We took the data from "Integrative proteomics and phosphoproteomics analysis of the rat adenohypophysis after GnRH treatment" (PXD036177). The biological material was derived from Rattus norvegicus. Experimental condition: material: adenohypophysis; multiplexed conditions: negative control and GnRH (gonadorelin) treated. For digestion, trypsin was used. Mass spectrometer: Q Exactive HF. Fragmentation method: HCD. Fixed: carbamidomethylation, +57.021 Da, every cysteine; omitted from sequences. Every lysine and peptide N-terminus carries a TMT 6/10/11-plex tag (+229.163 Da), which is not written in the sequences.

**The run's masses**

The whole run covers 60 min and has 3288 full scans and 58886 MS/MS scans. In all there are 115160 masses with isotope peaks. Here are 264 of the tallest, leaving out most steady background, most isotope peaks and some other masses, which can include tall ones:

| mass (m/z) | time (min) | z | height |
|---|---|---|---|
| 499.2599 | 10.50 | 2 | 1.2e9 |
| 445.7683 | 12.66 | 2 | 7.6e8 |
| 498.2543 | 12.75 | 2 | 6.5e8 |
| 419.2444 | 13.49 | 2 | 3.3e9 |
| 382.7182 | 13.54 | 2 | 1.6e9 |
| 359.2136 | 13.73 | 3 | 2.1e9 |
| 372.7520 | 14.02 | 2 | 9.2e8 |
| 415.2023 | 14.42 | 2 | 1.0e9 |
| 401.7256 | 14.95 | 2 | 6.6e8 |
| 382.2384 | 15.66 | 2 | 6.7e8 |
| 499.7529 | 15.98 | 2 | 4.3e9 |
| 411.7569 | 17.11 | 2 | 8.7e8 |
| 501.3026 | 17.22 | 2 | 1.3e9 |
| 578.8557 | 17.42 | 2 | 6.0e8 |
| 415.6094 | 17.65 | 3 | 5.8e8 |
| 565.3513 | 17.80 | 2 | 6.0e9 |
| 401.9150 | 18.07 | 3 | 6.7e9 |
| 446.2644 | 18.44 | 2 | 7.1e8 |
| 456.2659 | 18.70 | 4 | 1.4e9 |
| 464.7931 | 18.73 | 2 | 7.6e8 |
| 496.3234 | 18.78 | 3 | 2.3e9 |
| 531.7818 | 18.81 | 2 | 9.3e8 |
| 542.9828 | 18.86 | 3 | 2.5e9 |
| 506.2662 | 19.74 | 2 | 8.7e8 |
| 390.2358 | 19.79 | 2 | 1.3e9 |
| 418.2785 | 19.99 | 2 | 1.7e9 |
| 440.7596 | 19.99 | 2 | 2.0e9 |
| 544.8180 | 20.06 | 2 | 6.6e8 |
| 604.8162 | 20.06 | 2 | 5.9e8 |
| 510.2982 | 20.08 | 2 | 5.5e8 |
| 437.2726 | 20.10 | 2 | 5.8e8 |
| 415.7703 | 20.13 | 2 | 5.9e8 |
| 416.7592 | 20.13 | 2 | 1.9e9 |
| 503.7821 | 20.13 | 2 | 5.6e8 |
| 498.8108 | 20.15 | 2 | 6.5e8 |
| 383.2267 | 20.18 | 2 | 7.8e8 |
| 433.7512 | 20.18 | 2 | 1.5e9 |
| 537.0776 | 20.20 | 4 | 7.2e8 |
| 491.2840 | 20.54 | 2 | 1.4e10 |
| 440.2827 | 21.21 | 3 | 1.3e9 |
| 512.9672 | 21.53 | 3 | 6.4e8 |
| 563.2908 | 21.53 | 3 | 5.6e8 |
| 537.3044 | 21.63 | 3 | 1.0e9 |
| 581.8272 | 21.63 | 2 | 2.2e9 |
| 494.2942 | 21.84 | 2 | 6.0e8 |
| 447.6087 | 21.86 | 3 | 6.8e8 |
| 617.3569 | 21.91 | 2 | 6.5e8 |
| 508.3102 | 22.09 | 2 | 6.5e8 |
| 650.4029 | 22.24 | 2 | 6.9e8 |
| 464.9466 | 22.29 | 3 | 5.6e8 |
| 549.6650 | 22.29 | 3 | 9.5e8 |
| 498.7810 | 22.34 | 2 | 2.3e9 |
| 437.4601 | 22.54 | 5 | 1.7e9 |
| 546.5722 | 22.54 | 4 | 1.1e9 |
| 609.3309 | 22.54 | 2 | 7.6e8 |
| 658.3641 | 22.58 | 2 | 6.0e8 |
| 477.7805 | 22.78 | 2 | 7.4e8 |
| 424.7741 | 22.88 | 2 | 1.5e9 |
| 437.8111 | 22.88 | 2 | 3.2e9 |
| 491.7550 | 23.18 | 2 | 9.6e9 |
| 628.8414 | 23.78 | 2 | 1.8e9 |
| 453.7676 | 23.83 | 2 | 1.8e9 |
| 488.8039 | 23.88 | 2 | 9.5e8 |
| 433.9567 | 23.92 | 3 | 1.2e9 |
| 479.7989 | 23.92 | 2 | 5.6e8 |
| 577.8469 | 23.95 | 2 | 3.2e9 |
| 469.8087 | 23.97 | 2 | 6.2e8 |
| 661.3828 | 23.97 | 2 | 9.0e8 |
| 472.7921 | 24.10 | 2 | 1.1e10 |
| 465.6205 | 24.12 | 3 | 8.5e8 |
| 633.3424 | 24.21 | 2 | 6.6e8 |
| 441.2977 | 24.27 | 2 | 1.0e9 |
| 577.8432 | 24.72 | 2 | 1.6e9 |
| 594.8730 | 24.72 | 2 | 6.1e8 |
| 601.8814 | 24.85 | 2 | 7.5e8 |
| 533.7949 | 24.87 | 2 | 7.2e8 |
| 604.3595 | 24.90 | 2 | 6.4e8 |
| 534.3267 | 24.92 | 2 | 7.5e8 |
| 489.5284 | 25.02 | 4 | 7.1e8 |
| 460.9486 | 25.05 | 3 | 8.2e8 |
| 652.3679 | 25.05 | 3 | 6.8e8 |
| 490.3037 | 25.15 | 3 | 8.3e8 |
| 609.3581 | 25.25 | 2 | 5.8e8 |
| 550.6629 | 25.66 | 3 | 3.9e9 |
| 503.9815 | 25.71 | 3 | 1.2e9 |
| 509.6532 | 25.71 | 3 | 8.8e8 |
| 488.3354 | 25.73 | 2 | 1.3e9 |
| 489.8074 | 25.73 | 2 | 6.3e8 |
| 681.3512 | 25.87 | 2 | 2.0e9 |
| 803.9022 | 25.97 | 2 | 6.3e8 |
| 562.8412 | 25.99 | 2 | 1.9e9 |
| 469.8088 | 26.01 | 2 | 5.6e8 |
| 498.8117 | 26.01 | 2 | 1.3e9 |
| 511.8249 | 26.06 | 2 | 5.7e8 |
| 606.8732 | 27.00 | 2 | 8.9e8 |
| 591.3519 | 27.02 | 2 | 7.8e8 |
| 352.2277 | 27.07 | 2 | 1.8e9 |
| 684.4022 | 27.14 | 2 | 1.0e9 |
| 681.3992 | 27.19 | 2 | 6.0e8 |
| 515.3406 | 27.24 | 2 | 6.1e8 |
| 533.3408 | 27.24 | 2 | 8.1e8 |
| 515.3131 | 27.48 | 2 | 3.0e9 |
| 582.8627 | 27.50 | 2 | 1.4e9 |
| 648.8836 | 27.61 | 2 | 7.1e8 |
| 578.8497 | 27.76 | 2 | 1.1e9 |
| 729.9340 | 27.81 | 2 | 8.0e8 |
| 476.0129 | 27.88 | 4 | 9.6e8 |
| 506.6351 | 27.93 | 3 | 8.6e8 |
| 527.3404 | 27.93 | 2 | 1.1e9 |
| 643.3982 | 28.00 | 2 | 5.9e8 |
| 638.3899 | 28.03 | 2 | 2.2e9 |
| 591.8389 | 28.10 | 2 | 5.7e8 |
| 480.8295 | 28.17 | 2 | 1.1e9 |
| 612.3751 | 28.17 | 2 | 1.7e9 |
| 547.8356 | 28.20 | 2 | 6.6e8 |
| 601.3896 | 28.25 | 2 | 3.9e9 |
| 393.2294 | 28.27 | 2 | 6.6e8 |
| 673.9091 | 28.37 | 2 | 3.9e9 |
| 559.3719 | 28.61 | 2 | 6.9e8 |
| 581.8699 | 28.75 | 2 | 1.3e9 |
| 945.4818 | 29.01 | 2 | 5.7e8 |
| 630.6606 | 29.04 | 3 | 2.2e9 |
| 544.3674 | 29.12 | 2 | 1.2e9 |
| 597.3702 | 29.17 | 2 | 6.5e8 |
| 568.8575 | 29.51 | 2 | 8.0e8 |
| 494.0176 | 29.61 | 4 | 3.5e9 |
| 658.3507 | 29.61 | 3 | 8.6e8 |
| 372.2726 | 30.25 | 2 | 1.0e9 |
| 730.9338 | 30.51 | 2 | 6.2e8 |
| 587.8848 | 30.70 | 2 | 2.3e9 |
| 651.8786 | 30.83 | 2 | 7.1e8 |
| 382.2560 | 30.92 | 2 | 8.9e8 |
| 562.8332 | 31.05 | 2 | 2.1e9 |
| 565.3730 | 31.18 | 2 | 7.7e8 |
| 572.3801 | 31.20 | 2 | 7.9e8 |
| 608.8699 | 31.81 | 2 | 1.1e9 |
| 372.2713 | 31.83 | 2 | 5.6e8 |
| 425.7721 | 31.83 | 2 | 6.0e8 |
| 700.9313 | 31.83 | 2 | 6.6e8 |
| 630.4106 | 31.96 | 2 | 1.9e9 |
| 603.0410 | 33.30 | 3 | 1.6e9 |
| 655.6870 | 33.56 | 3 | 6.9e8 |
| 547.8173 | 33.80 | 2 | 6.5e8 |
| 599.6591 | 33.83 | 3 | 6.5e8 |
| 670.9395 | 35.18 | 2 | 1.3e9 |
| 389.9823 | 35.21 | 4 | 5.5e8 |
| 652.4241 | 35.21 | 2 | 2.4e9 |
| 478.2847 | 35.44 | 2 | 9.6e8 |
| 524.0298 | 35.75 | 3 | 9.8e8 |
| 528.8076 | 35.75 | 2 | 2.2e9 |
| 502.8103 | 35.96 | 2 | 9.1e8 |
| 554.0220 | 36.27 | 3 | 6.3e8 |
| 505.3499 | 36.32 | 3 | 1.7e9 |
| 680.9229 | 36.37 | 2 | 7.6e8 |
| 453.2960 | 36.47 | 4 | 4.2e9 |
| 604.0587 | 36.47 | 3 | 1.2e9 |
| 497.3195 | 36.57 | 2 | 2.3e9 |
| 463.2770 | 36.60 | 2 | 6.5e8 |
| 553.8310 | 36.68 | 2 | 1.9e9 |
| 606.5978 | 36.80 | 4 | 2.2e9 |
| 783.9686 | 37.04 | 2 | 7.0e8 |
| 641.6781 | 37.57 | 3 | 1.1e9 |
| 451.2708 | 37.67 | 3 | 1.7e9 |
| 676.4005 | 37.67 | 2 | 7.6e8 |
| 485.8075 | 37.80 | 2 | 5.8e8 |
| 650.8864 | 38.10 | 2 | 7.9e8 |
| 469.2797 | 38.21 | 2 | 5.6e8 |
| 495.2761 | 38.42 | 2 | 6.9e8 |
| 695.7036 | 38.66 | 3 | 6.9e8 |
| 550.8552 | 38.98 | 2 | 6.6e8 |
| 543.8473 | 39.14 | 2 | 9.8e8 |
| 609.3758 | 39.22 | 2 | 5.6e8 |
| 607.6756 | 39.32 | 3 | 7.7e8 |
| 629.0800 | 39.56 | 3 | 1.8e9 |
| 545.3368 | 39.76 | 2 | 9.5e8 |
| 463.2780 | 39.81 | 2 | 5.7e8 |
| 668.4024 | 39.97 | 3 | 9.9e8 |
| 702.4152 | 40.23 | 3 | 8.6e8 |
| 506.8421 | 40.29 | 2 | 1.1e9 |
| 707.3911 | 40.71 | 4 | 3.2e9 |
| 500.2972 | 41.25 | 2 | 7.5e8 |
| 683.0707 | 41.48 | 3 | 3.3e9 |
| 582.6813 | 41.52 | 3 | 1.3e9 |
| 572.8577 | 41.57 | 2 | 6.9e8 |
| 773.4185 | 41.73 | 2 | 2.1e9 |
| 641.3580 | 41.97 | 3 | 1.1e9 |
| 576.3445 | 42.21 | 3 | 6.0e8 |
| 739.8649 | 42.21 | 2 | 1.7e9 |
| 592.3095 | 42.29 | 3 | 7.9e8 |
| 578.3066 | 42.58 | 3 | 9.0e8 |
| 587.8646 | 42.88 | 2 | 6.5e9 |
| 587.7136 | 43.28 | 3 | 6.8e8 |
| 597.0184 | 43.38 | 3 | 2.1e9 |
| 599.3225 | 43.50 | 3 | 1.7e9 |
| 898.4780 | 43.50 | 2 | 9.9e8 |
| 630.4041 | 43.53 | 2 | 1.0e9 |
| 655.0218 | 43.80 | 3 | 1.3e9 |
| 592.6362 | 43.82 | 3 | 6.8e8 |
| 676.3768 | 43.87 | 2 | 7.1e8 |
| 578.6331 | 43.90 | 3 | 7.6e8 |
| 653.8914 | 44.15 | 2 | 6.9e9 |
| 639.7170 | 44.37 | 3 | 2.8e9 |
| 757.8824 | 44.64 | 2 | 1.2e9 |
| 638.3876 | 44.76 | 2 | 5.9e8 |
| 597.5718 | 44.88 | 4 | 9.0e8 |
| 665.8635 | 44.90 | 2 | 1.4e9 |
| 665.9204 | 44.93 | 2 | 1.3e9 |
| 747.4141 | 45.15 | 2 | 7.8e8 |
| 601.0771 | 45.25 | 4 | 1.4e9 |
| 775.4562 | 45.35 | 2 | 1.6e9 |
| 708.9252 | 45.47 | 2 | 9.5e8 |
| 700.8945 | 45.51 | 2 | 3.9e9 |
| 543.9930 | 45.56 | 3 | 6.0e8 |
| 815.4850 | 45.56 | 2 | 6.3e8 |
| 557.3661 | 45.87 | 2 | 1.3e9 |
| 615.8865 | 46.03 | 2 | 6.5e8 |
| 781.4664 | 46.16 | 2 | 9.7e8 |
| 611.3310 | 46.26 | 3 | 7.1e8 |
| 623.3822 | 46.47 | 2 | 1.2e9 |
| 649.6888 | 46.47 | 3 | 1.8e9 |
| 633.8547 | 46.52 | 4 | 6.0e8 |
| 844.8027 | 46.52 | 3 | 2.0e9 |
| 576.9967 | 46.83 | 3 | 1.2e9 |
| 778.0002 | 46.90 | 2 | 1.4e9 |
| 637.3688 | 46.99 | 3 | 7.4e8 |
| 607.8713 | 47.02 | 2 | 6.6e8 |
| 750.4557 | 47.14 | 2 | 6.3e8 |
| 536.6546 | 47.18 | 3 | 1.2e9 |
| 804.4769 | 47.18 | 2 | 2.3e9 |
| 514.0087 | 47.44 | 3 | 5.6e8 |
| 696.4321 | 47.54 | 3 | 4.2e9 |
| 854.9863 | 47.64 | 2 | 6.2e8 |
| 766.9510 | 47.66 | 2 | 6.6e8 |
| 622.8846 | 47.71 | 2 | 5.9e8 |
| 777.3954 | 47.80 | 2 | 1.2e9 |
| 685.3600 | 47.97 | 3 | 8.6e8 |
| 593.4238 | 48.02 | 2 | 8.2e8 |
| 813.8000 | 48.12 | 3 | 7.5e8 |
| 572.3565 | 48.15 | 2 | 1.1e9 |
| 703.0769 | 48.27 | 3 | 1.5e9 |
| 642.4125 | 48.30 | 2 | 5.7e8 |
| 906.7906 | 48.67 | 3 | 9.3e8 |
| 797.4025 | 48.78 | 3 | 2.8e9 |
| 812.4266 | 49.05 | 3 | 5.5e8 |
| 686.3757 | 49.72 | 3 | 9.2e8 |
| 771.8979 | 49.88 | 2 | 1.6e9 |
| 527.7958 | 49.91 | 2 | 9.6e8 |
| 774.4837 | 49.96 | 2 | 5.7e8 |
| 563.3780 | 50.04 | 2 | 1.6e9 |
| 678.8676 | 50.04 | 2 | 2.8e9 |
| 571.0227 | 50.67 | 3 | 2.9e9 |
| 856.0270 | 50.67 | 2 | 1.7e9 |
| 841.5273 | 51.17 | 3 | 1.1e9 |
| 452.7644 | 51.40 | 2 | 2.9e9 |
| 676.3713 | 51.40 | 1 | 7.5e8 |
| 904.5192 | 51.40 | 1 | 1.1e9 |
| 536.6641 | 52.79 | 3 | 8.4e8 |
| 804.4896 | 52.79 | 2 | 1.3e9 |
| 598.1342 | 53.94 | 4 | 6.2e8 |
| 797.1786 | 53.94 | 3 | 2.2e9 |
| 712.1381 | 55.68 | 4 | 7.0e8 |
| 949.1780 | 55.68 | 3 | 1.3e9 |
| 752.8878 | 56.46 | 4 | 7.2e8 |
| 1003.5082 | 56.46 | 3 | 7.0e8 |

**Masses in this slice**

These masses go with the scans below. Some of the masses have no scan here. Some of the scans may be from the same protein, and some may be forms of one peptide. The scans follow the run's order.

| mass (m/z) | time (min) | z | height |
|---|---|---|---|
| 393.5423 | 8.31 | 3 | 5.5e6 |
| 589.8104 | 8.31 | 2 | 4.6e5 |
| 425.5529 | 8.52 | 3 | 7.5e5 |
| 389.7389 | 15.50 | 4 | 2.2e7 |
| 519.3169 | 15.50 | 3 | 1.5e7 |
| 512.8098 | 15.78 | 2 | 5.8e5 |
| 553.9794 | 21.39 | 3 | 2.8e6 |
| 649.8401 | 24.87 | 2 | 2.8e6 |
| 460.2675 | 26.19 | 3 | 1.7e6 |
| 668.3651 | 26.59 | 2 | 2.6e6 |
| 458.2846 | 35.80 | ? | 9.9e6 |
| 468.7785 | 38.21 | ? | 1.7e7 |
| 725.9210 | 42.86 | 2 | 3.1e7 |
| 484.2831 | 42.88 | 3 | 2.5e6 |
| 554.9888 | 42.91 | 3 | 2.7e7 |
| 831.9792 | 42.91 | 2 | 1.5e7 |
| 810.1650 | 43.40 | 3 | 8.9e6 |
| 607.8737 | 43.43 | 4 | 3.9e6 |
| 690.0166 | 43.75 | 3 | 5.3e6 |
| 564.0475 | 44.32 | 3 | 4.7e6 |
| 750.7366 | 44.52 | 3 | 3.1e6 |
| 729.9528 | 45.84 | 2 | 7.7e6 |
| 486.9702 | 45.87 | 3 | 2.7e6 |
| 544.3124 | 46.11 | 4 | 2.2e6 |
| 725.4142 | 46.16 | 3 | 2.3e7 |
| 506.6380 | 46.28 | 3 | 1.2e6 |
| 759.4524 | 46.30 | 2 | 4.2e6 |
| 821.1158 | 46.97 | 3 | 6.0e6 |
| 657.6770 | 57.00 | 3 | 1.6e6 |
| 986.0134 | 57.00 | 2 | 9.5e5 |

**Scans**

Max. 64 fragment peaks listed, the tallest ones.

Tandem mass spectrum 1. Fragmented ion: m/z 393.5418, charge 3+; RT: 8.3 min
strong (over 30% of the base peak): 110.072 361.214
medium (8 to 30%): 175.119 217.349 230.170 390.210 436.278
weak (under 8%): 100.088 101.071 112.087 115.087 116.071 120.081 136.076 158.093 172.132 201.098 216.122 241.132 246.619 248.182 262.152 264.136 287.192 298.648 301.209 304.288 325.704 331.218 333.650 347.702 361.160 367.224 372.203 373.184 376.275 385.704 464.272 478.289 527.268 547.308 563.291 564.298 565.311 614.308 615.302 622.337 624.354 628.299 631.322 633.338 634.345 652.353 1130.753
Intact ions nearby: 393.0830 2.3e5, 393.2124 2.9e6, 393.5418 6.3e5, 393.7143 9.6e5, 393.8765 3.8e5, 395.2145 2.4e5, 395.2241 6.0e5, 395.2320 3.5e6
Leading candidate: TFSSHQSR
ID confidence: confident
Protein: Proprotein convertase subtilisin/kexin type 6 (Pcsk6, Q63415)
Fragment annotation: 110.07 (H immonium); 175.12 (y1); 390.21 (y3); 230.17 (cleaved tag); 565.31 (b3); 652.35 (b4); 158.09 (y1-NH3); 547.31 (b3-H2O); 120.08 (F immonium); 478.29 (b2); 264.14 (y4 2+); 262.15 (y2); 112.09 (R-NH3 immonium); 527.27 (y4); 331.22 (b1); 624.35 (a4); 634.35 (b4-H2O); 373.18 (y3-NH3); 372.20 (y3-H2O); 614.31 (y5); 101.07 (Q immonium); 298.65 (y5-H2O 2+)

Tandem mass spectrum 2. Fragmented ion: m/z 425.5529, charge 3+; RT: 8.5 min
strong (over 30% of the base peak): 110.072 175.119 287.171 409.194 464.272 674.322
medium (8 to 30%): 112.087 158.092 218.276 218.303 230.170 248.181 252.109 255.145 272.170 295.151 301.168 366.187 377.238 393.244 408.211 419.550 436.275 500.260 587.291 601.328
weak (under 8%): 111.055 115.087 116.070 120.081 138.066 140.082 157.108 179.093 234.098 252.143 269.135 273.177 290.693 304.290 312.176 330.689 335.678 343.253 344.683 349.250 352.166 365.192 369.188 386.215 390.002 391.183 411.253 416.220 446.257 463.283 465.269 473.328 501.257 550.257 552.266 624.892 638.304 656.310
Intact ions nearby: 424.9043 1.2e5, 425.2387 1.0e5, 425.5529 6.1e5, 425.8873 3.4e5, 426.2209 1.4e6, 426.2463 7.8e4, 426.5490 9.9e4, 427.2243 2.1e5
Leading candidate: FSHSSNNPR
ID confidence: confident
Protein: Metabotropic glycine receptor (Gpr158, D4A6L0)
Fragment annotation: 110.07 (H immonium); 175.12 (y1); 464.27 (b2); 674.32 (y6); 587.29 (y5); 230.17 (cleaved tag); 158.09 (y1-NH3); 272.17 (y2); 500.26 (y4); 419.55 (parent-H2O 3+); 301.17 (b3 2+); 255.15 (y2-NH3); 112.09 (R-NH3 immonium); 601.33 (b3); 377.24 (b1); 436.28 (a2); 344.68 (b4 2+); 120.08 (F immonium); 446.26 (b2-H2O); 157.11 (y1-H2O); 369.19 (y3-NH3); 335.68 (b4-H2O 2+); 656.31 (y6-H2O); 386.22 (y3)

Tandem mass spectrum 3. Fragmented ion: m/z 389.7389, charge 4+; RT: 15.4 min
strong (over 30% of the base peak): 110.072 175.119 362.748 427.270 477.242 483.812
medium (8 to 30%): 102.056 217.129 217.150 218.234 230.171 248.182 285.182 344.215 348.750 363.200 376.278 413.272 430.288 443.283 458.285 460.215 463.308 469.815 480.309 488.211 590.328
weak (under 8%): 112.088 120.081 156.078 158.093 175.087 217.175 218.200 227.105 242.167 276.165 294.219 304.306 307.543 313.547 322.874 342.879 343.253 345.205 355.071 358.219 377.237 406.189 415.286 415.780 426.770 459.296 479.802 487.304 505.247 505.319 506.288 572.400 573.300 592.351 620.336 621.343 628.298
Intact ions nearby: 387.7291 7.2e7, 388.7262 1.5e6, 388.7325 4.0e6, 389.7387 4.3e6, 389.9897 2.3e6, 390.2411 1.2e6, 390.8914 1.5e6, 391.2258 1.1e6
Leading candidate: KHELLNSTR
ID confidence: confident
Protein: General transcription factor II-I (Gtf2i, Q5U2Y1)
Fragment annotation: 427.27 (b3 2+); 362.75 (b2 2+); 477.24 (y4); 110.07 (H immonium); 483.81 (b4 2+); 175.12 (y1); 230.17 (cleaved tag); 102.06 (E immonium); 363.20 (y3); 590.33 (y5); 460.22 (y4-NH3); 285.18 (b3 3+); 294.22 (b1 2+); 112.09 (R-NH3 immonium); 573.30 (y5-NH3); 158.09 (y1-NH3); 276.17 (y2); 322.87 (b4 3+); 242.17 (b2 3+)

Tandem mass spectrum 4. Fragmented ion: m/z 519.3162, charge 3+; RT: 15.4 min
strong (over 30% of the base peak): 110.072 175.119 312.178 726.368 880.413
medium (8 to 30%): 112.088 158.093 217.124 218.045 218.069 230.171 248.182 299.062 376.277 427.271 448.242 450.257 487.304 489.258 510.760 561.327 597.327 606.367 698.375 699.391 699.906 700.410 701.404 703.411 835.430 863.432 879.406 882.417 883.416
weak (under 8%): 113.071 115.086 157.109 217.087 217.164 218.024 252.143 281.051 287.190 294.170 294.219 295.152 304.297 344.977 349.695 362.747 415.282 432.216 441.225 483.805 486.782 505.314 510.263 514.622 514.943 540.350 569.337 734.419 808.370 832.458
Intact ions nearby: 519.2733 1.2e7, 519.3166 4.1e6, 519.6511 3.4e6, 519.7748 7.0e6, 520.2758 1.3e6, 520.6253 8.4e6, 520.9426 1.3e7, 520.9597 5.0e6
Same neutral mass as scan 3, at another charge and at about the same time. The peaks in common include that scan's b1 2+, b2 2+, b3 2+, b4 2+ and y1.
Leading candidate: KHELLNSTR
ID confidence: confident
Protein: General transcription factor II-I (Gtf2i, Q5U2Y1)
Fragment annotation: 175.12 (y1); 110.07 (H immonium); 230.17 (cleaved tag); 158.09 (y1-NH3); 427.27 (b3 2+); 703.41 (y6); 112.09 (R-NH3 immonium); 832.46 (y7); 157.11 (y1-H2O); 362.75 (b2 2+); 540.35 (b5 2+); 294.22 (b1 2+); 483.81 (b4 2+)

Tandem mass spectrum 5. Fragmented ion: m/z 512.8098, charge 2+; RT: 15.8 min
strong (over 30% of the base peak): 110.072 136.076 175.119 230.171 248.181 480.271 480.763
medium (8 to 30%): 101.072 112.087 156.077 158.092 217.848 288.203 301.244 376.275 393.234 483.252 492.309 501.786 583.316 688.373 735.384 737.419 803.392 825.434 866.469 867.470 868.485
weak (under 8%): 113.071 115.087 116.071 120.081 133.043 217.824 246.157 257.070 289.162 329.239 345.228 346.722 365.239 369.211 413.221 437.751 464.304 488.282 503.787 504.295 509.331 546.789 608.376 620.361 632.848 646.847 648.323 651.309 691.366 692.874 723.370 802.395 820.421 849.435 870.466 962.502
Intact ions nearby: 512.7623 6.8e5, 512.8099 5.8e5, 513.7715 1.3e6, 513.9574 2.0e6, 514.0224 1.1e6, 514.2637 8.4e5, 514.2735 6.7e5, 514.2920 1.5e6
Leading candidate: GLHAEIR
ID confidence: possible
Protein: Coiled-coil domain containing 92 (Ccdc92, A0ABK0LGU1), if the peptide is right
Fragment annotation: 110.07 (H immonium); 175.12 (y1); 230.17 (cleaved tag); 288.20 (y2); 158.09 (y1-NH3); 737.42 (b5); 112.09 (R-NH3 immonium); 369.21 (b5 2+); 488.28 (y4); 608.38 (b4); 504.30 (parent-NH3 2+)
Likely also present: YVQDNLQHHSQQVAR, 4+, precursor 513.77. Ions: 246.16 (y2); 345.23 (y3); 620.36 (b3); 688.37 (y6); 735.38 (b4); 825.43 (y7); 849.44 (b5)

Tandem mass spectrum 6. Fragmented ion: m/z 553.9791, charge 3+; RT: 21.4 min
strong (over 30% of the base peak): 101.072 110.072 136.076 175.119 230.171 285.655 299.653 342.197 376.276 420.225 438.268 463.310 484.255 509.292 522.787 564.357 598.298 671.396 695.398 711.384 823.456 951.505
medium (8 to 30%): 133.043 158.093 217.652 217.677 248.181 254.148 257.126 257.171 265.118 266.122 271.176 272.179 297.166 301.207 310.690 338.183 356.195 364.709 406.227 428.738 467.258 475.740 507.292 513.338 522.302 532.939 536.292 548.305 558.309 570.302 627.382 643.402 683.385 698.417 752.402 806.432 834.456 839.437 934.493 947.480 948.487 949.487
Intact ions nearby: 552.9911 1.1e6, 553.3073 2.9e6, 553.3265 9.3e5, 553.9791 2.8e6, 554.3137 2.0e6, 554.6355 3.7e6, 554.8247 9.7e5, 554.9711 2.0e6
Leading candidate: AAEGLYQANHK
ID confidence: confident
Protein: Metabotropic glycine receptor (Gpr158, D4A6L0)
Fragment annotation: 376.28 (y1); 230.17 (cleaved tag); 136.08 (Y immonium); 671.40 (b5); 110.07 (H immonium); 101.07 (Q immonium); 558.31 (b4); 513.34 (y2); 834.46 (b6); 548.31 (parent-NH3 3+); 257.17 (y2 2+); 698.42 (y4); 301.21 (b1); 627.38 (y3); 643.40 (a5)
Likely also present: AHCIQQMTSK, 3+, precursor 554.64. Ions: 438.27 (b2); 463.31 (y2); 564.36 (y3); 598.30 (b3); 695.40 (y4); 711.38 (b4); 823.46 (y5); 839.44 (b5)

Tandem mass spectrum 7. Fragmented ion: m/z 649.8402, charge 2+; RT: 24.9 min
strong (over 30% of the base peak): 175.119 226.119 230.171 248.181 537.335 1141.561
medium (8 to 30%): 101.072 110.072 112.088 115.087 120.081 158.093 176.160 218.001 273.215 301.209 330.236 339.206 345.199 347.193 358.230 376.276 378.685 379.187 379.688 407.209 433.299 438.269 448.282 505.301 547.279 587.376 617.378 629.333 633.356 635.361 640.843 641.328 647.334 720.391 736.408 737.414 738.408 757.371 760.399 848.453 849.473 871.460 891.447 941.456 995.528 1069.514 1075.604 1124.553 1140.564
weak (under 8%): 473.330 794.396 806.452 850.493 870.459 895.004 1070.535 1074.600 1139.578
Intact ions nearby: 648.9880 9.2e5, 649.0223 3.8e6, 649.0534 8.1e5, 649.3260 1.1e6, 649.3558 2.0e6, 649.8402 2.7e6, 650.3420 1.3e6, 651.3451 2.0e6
Leading candidate: QFQSQFER
ID confidence: confident
Protein: Phosphatidylinositol 4-kinase type 2-beta (Pi4k2b, Q5XIL2)
Fragment annotation: 230.17 (cleaved tag); 175.12 (y1); 358.23 (b1); 941.46 (y7); 633.36 (b3); 848.45 (b5); 641.33 (parent-NH3 2+); 1124.55 (b7); 640.84 (parent-H2O 2+); 120.08 (F immonium); 101.07 (Q immonium); 505.30 (b2); 158.09 (y1-NH3); 720.39 (b4); 995.53 (b6); 112.09 (R-NH3 immonium); 330.24 (a1)

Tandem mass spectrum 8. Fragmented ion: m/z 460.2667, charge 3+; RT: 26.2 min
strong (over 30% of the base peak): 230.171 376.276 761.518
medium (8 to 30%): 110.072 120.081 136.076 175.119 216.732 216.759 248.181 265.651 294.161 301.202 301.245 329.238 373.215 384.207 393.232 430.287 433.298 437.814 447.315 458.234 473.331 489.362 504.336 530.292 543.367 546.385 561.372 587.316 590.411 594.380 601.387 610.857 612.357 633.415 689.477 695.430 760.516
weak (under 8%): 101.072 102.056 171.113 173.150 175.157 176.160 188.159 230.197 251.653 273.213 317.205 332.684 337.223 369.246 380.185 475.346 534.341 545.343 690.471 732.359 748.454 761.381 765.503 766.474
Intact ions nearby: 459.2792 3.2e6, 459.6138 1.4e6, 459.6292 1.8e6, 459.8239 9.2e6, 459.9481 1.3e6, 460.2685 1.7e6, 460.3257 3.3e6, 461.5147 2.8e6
Leading candidate: YHGPTFAK
ID confidence: confident
Protein: Ectonucleoside triphosphate diphosphohydrolase 7 (Entpd7, D3ZNB5)
Fragment annotation: 230.17 (cleaved tag); 376.28 (y1); 447.32 (y2); 110.07 (H immonium); 587.32 (b3); 594.38 (y3); 120.08 (F immonium); 430.29 (y2-NH3); 530.29 (b2); 384.21 (b5-H2O 2+); 695.43 (y4); 393.23 (b1); 265.65 (b2 2+); 294.16 (b3 2+); 136.08 (Y immonium)

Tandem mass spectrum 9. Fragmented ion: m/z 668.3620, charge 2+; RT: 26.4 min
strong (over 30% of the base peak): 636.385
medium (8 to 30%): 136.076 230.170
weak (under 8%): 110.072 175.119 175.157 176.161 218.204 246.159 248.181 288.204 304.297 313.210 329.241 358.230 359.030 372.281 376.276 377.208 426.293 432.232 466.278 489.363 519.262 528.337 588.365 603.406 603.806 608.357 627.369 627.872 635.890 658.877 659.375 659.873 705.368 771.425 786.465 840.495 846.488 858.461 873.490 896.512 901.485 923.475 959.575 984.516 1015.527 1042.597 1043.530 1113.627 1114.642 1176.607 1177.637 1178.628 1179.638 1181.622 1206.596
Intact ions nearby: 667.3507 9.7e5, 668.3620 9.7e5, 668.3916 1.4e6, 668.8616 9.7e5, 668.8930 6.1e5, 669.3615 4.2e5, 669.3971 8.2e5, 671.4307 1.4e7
Leading candidate: SDSVSPVM(+15.99)IR
ID confidence: probable
Protein: Ubiquitin carboxyl-terminal hydrolase 19 (Usp19, Q6J1Y9)
Fragment annotation: 230.17 (cleaved tag); 175.12 (y1); 705.37 (b5); 432.23 (b2); 873.49 (a7); 288.20 (y2); 901.49 (b7); 519.26 (b3); 840.50 (y8-CH4SO)

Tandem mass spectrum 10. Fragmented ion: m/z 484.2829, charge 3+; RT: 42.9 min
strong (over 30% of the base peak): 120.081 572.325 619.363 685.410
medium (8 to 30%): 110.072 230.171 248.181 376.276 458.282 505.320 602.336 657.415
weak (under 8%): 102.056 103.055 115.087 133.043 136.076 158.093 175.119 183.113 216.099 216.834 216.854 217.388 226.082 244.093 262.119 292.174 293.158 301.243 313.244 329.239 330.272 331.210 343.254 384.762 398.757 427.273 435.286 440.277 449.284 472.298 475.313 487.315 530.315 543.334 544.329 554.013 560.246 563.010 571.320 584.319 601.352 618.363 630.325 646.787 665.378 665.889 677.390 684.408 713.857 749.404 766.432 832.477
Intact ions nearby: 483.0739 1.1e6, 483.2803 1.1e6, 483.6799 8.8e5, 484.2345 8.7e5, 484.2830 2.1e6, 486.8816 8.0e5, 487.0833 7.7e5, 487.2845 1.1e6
Leading candidate: VENLFNEK
ID confidence: confident
Protein: General transcription factor II-I (Gtf2i, Q5U2Y1)
Fragment annotation: 120.08 (F immonium); 572.33 (b3); 685.41 (b4); 619.36 (y3); 230.17 (cleaved tag); 376.28 (y1); 505.32 (y2); 657.42 (a4); 602.34 (y3-NH3); 458.28 (b2); 329.24 (b1); 544.33 (a3); 766.43 (y4); 749.40 (y4-NH3); 832.48 (b5); 301.24 (a1); 102.06 (E immonium); 262.12 (internal FN); 226.08 (internal EN-H2O); 601.35 (y3-H2O); 244.09 (internal EN); 216.10 (internal EN-CO)

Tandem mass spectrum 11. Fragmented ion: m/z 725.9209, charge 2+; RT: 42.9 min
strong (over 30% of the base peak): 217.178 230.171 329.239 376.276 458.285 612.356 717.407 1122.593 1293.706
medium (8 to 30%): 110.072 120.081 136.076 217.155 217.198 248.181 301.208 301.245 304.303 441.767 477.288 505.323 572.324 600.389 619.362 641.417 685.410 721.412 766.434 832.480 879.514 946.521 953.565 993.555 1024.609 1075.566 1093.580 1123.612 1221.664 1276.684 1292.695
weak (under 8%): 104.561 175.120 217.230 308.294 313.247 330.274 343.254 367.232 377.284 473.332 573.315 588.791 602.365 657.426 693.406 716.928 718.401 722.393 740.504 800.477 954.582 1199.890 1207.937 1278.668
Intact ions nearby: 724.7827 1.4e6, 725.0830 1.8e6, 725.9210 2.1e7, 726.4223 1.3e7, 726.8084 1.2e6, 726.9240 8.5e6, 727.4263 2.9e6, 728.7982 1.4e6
Same neutral mass as scan 10, in a different charge state and at about the same time. Shared peaks include scan 10's b2, b3, b4, b5, y1, y2, y3 and y4.
Leading candidate: VENLFNEK
ID confidence: confident
Protein: General transcription factor II-I (Gtf2i, Q5U2Y1)
Fragment annotation: 230.17 (cleaved tag); 717.41 (parent-NH3 2+); 376.28 (y1); 329.24 (b1); 1122.59 (y7); 458.29 (b2); 572.32 (b3); 685.41 (b4); 766.43 (y4); 619.36 (y3); 301.25 (a1); 993.56 (y6); 832.48 (b5); 1075.57 (b7); 505.32 (y2); 879.51 (y5); 120.08 (F immonium); 946.52 (b6)

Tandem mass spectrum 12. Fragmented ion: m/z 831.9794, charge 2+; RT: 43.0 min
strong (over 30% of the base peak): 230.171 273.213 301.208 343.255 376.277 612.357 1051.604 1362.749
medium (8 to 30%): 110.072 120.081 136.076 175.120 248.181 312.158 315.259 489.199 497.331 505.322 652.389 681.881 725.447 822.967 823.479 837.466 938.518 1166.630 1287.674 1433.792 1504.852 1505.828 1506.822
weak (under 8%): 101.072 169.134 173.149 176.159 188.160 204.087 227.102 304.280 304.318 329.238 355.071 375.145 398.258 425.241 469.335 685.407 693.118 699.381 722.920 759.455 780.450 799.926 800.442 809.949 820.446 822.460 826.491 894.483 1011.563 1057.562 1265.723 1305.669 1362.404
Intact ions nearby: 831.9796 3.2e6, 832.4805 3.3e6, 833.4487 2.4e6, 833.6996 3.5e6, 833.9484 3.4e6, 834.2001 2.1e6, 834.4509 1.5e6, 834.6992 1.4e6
Leading candidate: APVDITGQFEK
ID confidence: confident
Protein: Cysteine--tRNA ligase, cytoplasmic (Cars1, A6HYC6)
Fragment annotation: 301.21 (b1); 230.17 (cleaved tag); 612.36 (b4); 1362.75 (y10); 376.28 (y1); 1051.60 (y7); 273.21 (a1); 938.52 (y6); 837.47 (y5); 652.39 (y3); 505.32 (y2); 1166.63 (y8); 725.45 (b5); 822.97 (parent-H2O 2+); 497.33 (b3); 312.16 (internal PVD); 681.88 (y10 2+); 1287.67 (b10); 120.08 (F immonium); 826.49 (b6); 780.45 (y4); 1011.56 (b8); 398.26 (b2); 820.45 (y5-NH3); 469.34 (a3); 101.07 (Q immonium); 425.24 (internal PVDI)

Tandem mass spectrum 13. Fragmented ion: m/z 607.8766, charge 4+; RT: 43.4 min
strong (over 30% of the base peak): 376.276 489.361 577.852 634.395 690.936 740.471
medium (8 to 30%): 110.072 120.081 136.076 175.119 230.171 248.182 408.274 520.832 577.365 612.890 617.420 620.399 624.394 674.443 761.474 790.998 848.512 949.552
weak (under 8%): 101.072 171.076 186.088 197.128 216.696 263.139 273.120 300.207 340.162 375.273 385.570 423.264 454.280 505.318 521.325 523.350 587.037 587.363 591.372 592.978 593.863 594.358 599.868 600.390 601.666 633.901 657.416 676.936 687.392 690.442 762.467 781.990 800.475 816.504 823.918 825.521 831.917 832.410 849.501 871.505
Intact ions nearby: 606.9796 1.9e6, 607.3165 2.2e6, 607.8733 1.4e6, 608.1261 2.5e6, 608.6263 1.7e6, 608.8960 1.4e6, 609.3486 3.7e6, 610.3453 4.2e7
Leading candidate: DLKPQNILVTSSGQIK
ID confidence: confident
Protein: cyclin-dependent kinase (Cdk6, A6K295)
Fragment annotation: 376.28 (y1); 690.94 (b8 2+); 634.40 (b7 2+); 577.85 (b6 2+); 489.36 (y2); 740.47 (b9 2+); 408.27 (b3 2+); 230.17 (cleaved tag); 674.44 (y4); 761.47 (y5); 617.42 (y3); 848.51 (y6); 791.00 (b10 2+); 520.83 (b5 2+); 949.55 (y7); 101.07 (Q immonium); 657.42 (y4-NH3); 781.99 (b10-H2O 2+); 600.39 (y3-NH3); 186.09 (internal GQ); 340.16 (internal PQN); 273.12 (internal SGQ)

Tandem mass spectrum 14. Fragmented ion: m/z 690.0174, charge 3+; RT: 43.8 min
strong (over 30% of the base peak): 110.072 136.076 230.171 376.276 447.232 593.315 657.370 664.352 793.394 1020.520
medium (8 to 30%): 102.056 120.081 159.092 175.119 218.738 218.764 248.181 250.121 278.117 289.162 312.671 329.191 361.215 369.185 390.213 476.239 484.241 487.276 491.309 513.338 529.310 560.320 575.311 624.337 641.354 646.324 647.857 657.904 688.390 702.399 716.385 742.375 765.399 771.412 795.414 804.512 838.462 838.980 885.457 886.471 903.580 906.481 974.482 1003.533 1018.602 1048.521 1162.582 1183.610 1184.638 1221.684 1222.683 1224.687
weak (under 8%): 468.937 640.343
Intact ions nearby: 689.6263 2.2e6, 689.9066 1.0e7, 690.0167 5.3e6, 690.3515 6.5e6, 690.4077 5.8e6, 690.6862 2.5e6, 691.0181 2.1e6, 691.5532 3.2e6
Leading candidate: SFEAEINYNNPLGTGGR
ID confidence: confident
Protein: Ubiquitin carboxyl-terminal hydrolase 19 (Usp19, Q6J1Y9)
Fragment annotation: 793.39 (b5); 657.37 (y7); 136.08 (Y immonium); 230.17 (cleaved tag); 447.23 (y5); 1020.52 (b7); 593.32 (b3); 664.35 (b4); 885.46 (y9); 906.48 (b6); 120.08 (F immonium); 771.41 (y8); 175.12 (y1); 575.31 (b3-H2O); 289.16 (y3); 765.40 (a5); 560.32 (y6); 102.06 (E immonium); 1048.52 (y10); 250.12 (internal NY-CO); 329.19 (y7 2+); 278.12 (internal NY); 390.21 (y4); 640.34 (y7-NH3)

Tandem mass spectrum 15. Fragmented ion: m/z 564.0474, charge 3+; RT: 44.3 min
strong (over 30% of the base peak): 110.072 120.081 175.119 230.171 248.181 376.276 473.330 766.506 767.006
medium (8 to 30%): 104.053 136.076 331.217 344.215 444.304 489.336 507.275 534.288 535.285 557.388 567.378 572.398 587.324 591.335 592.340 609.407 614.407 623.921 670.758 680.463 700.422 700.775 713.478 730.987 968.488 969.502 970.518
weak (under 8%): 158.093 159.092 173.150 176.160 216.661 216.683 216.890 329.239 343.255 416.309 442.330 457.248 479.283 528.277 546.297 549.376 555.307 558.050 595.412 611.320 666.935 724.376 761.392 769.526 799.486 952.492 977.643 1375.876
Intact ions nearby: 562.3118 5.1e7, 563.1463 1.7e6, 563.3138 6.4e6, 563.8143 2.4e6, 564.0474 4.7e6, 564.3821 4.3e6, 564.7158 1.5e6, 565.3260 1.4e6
Leading candidate: TIIGVFKPK
ID confidence: confident
Protein: Phosphatidylinositol 4-kinase type 2-beta (Pi4k2b, Q5XIL2)
Fragment annotation: 230.17 (cleaved tag); 473.33 (y2); 376.28 (y1); 120.08 (F immonium); 609.41 (b7 2+); 567.38 (y6 2+); 331.22 (b1); 623.92 (y7 2+); 444.30 (b2); 680.46 (y8 2+); 557.39 (b3); 489.34 (y4 2+); 713.48 (b5); 614.41 (b4); 558.05 (parent-H2O 3+); 416.31 (a2)

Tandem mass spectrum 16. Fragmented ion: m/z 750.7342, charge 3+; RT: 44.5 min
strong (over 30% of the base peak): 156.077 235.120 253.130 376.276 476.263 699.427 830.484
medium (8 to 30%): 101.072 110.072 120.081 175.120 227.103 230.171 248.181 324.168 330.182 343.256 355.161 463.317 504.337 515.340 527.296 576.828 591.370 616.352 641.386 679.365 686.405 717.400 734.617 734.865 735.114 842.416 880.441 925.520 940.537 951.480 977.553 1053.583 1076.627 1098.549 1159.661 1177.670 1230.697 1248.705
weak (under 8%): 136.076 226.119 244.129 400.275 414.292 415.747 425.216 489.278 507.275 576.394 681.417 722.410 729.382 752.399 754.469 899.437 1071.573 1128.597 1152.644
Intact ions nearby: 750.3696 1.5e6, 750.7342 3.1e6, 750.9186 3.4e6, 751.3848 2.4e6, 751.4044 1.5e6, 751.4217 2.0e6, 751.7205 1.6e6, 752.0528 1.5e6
Leading candidate: AITPSPEQVFAECSQK
ID confidence: confident
Protein: Zinc finger ZZ-type and EF-hand domain containing 1 (Zzef1, D3ZG78)
Fragment annotation: 699.43 (b5); 376.28 (y1); 230.17 (cleaved tag); 120.08 (F immonium); 355.16 (internal PEQ); 515.34 (b3); 591.37 (y3); 951.48 (y6); 880.44 (y5); 1098.55 (y7); 1053.58 (b8); 504.34 (y2); 101.07 (Q immonium); 925.52 (b7); 681.42 (b5-H2O); 1152.64 (b9); 414.29 (b2)

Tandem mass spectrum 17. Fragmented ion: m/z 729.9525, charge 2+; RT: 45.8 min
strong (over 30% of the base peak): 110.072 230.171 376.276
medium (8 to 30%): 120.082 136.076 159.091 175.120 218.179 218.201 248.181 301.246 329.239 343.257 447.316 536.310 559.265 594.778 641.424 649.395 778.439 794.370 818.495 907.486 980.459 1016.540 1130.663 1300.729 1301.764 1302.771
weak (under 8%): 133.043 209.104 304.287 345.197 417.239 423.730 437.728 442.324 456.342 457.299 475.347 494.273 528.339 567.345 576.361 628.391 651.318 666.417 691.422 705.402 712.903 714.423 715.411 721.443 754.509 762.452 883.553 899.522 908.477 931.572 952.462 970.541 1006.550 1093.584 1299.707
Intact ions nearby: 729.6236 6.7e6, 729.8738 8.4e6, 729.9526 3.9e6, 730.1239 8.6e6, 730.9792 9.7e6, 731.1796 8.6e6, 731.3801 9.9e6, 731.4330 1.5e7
Leading candidate: VQALLEEAK
ID confidence: confident
Protein: a variant or close relative of Cysteine--tRNA ligase, cytoplasmic (Cars1, A6HYC6)
Fragment annotation: 230.17 (cleaved tag); 376.28 (y1); 329.24 (b1); 447.32 (y2); 818.50 (y5); 641.42 (b4); 301.25 (a1); 1130.66 (y8); 754.51 (b5); 528.34 (b3); 457.30 (b2); 931.57 (y6); 883.55 (b6); 576.36 (y3); 721.44 (parent-NH3 2+); 705.40 (y4)
Likely also present: CEAFGWHAIIVDGHSVEELCK, 4+, precursor 729.62. Ions: 536.31 (y2); 649.40 (y3); 778.44 (y4); 907.49 (y5); 980.46 (b6); 1006.55 (y6); 1093.58 (y7)

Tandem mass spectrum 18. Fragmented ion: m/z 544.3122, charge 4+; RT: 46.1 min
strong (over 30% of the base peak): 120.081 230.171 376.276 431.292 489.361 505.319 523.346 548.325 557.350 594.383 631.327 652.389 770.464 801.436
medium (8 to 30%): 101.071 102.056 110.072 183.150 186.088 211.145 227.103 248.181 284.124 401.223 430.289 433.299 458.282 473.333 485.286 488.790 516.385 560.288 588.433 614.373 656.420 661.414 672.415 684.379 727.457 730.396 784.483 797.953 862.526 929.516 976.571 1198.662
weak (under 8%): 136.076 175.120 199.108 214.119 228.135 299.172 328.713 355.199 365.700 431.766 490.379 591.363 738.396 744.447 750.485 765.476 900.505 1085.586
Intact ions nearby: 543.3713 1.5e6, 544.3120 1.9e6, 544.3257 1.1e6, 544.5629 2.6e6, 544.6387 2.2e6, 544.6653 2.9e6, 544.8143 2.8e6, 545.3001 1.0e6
Leading candidate: DQSAVAVQGLPEGVAFK
ID confidence: confident
Protein: General transcription factor II-I (Gtf2i, Q5U2Y1)
Fragment annotation: 376.28 (y1); 523.35 (y2); 594.38 (y3); 230.17 (cleaved tag); 120.08 (F immonium); 801.44 (b6); 631.33 (b4); 730.40 (b5); 284.12 (internal PEG); 976.57 (y7); 102.06 (E immonium); 560.29 (b3); 101.07 (Q immonium); 488.79 (y7 2+); 1198.66 (b10); 900.51 (b7); 750.49 (y5); 299.17 (internal AVQ); 1085.59 (b9); 228.14 (internal GVA)
Likely also present: VVDALGNAIDGK, 3+, precursor 543.99. Ions: 433.30 (y2); 548.33 (y3); 614.37 (b4); 661.41 (y4); 727.46 (b5); 784.48 (b6)

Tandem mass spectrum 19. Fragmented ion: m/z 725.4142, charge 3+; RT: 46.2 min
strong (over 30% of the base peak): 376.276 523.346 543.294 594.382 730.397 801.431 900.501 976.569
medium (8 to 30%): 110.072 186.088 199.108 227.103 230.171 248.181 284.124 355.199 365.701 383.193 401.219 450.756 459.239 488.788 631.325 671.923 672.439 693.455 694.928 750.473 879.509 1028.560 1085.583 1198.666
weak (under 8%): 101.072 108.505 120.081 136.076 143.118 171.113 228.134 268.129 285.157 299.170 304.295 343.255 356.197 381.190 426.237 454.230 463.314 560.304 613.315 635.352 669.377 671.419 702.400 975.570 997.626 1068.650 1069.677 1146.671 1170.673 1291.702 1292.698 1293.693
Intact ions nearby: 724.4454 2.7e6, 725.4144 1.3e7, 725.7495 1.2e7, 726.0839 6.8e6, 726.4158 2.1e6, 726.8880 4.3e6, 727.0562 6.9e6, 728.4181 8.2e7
The same neutral mass as scan 18, at another charge and at about the same time. Recurring here: scan 18's b9, b10, y1, y2, y3, y5, y7 and y7 2+.
Leading candidate: DQSAVAVQGLPEGVAFK
ID confidence: confident
Protein: General transcription factor II-I (Gtf2i, Q5U2Y1)
Fragment annotation: 976.57 (y7); 801.43 (b6); 594.38 (y3); 376.28 (y1); 523.35 (y2); 730.40 (b5); 900.50 (b7); 1085.58 (b9); 750.47 (y5); 1198.67 (b10); 230.17 (cleaved tag); 631.33 (b4); 488.79 (y7 2+); 284.12 (internal PEG); 227.10 (internal PE); 186.09 (internal QG); 383.19 (internal PEGV); 1028.56 (b8); 693.46 (y4); 199.11 (internal PE-CO); 879.51 (y6); 228.13 (internal VQ); 454.23 (internal PEGVA); 299.17 (internal AVQ); 285.16 (internal VQG); 1146.67 (y9); 101.07 (Q immonium); 1170.67 (a10); 356.20 (internal AVQG); 143.12 (internal AV-CO); 120.08 (F immonium); 171.11 (internal AV); 702.40 (a5); 613.32 (b4-H2O)

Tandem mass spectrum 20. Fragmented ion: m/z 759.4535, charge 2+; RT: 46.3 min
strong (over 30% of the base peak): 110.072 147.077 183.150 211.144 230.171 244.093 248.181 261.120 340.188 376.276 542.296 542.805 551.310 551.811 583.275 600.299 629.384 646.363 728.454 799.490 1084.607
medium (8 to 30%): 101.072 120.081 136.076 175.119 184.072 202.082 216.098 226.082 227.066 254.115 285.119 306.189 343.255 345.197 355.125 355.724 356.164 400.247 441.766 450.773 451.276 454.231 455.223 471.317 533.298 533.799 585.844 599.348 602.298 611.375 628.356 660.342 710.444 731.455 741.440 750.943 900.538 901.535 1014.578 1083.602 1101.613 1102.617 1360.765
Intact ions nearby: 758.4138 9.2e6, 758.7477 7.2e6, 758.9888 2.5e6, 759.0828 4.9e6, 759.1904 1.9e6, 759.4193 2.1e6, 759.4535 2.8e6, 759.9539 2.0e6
Leading candidate: DSLDQLLQK
ID confidence: probable
Close rivals: DTIVENIQK (unlikely)
Another sequence also explains some of the peaks.
Protein: Zinc finger ZZ-type and EF-hand domain containing 1 (Zzef1, D3ZG78)
Fragment annotation for the leading candidate: 230.17 (cleaved tag); 376.28 (y1); 660.34 (b4); 1014.58 (b7); 101.07 (Q immonium); 750.94 (parent-NH3 2+); 345.20 (b1)
Likely also present: IQASVATNSIASTTVPLENQ, 3+, precursor 758.41. Ions: 147.08 (y1); 261.12 (y2); 600.30 (y5); 629.38 (b4); 728.45 (b5); 799.49 (b6); 900.54 (b7); 1101.61 (b9)

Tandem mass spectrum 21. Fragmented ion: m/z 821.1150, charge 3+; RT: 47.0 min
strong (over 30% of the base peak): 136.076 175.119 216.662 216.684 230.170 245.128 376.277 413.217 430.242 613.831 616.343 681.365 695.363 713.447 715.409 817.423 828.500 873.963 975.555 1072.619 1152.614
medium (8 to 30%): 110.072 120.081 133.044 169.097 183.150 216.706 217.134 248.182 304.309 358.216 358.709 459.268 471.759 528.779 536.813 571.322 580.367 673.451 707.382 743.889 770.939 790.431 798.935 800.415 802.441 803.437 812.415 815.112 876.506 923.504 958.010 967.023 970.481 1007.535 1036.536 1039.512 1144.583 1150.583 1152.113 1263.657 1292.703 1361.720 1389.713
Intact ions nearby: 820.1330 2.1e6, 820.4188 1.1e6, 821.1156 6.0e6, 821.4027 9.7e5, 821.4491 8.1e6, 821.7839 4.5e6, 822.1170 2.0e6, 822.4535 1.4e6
Leading candidate: GLCRPENIGYPFLVSVPASR
ID confidence: confident
Protein: Ubiquitin carboxyl-terminal hydrolase 19 (Usp19, Q6J1Y9)
Fragment annotation: 1072.62 (y10); 695.36 (b10 2+); 715.41 (y7); 230.17 (cleaved tag); 616.34 (y6); 175.12 (y1); 1152.61 (b8-NH3); 873.96 (b13 2+); 430.24 (y4); 828.50 (y8); 136.08 (Y immonium); 817.42 (b12 2+); 413.22 (y4-NH3); 613.83 (b9 2+); 245.13 (y2-NH3); 975.56 (y9); 1389.71 (b10); 958.01 (b15-H2O 2+); 923.50 (b14 2+); 815.11 (parent-H2O 3+); 967.02 (b15 2+); 536.81 (y10 2+); 1361.72 (a10); 471.76 (b6 2+); 358.71 (b4 2+); 1292.70 (y12); 120.08 (F immonium); 358.22 (internal PFL); 743.89 (b11 2+); 528.78 (b7 2+); 133.04 (C(cam) immonium); 169.10 (internal PA); 1039.51 (b7-NH3)

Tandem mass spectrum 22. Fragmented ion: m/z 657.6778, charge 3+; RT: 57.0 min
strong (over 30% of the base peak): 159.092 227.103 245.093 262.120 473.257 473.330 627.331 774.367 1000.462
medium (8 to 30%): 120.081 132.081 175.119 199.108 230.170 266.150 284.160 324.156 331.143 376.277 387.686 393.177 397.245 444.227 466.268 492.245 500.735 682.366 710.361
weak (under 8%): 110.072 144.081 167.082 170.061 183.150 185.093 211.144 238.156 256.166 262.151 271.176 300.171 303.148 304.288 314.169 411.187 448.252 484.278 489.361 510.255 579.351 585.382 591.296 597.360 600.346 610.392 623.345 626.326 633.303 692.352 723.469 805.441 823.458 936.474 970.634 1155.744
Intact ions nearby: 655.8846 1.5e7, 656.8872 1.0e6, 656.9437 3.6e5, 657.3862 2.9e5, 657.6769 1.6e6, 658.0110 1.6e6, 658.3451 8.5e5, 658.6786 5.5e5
Leading candidate: GADPGM(+15.99)PEPSVLSLLWG
ID confidence: probable
Protein: Mitochondrial import receptor subunit TOM7 homolog (Tomm7, D3ZMR1)
Fragment annotation: 159.09 (W immonium); 774.37 (b6); 627.33 (b5); 473.26 (b3); 1000.46 (b8); 227.10 (internal PE); 262.12 (y2); 266.15 (internal PSV-H2O); 199.11 (internal PE-CO); 230.17 (cleaved tag); 284.16 (internal PSV); 397.25 (internal PSVL); 324.16 (internal PEP); 484.28 (internal PSVLS); 597.36 (internal PSVLSL); 185.09 (internal PS); 623.35 (internal PEPSVL); 300.17 (internal LW); 411.19 (internal PEPS); 167.08 (internal PS-H2O); 510.26 (internal PEPSV)

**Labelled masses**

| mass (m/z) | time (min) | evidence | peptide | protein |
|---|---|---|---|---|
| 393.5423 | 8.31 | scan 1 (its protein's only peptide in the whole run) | TFSSHQSR | Pcsk6 (rests on one peptide) |
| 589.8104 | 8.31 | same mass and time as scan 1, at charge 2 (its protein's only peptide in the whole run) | TFSSHQSR | Pcsk6 (rests on one peptide) |
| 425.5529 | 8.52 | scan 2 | FSHSSNNPR | Gpr158 |
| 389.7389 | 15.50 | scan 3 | KHELLNSTR | Gtf2i |
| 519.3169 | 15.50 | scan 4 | KHELLNSTR | Gtf2i |
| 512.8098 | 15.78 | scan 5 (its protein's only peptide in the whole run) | GLHAEIR (only a guess) | Ccdc92, if the peptide is right (rests on one peptide) |
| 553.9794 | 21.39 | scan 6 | AAEGLYQANHK | Gpr158 |
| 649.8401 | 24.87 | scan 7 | QFQSQFER | Pi4k2b |
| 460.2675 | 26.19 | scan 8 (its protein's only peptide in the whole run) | YHGPTFAK | Entpd7 (rests on one peptide) |
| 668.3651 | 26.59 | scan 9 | SDSVSPVM(+15.99)IR | Usp19 |
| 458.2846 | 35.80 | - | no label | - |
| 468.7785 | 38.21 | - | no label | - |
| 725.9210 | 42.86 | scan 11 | VENLFNEK | Gtf2i |
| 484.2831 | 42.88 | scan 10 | VENLFNEK | Gtf2i |
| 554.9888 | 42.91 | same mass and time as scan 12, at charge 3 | APVDITGQFEK | Cars1 |
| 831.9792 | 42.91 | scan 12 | APVDITGQFEK | Cars1 |
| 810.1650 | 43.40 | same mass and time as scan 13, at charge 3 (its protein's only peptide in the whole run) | DLKPQNILVTSSGQIK | Cdk6 (rests on one peptide) |
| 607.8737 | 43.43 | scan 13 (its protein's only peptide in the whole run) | DLKPQNILVTSSGQIK | Cdk6 (rests on one peptide) |
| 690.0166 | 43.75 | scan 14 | SFEAEINYNNPLGTGGR | Usp19 |
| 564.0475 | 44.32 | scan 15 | TIIGVFKPK | Pi4k2b |
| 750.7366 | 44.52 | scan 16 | AITPSPEQVFAECSQK | Zzef1 |
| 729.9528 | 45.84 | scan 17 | VQALLEEAK | a variant or close relative of Cars1 |
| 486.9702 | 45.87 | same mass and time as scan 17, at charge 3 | VQALLEEAK | a variant or close relative of Cars1 |
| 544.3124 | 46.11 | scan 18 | DQSAVAVQGLPEGVAFK | Gtf2i |
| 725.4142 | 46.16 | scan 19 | DQSAVAVQGLPEGVAFK | Gtf2i |
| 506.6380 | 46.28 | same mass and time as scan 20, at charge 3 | DSLDQLLQK | Zzef1 |
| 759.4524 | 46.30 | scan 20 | DSLDQLLQK | Zzef1 |
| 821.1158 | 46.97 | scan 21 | GLCRPENIGYPFLVSVPASR | Usp19 |
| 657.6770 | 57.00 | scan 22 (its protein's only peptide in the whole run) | GADPGM(+15.99)PEPSVLSLLWG | Tomm7 (rests on one peptide) |
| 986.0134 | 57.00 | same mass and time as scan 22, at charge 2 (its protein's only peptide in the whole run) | GADPGM(+15.99)PEPSVLSLLWG | Tomm7 (rests on one peptide) |

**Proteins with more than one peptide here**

- Scans 2 and 6: 2 peptides of Metabotropic glycine receptor (Gpr158, D4A6L0). These scans cover residues 667-675 and 1050-1060 of its 1202 residues.
- Scans 3, 4, 10, 11, 18 and 19: 3 peptides of General transcription factor II-I (Gtf2i, Q5U2Y1). These scans cover residues 144-160, 416-424 and 718-725 of its 979 residues.
- Scans 7 and 15: 2 peptides of Phosphatidylinositol 4-kinase type 2-beta (Pi4k2b, Q5XIL2). These scans cover residues 138-146 and 281-288 of its 477 residues.
- Scans 9, 14 and 21: 3 peptides of Ubiquitin carboxyl-terminal hydrolase 19 (Usp19, Q6J1Y9). These scans cover residues 279-288, 568-584 and 870-889 of its 1357 residues.
- Scans 12 and 17: 2 peptides of Cysteine--tRNA ligase, cytoplasmic (Cars1, A6HYC6) or of its close relatives.
- Scans 16 and 20: 2 peptides of Zinc finger ZZ-type and EF-hand domain containing 1 (Zzef1, D3ZG78). These scans cover residues 221-229 and 2076-2091 of its 2965 residues.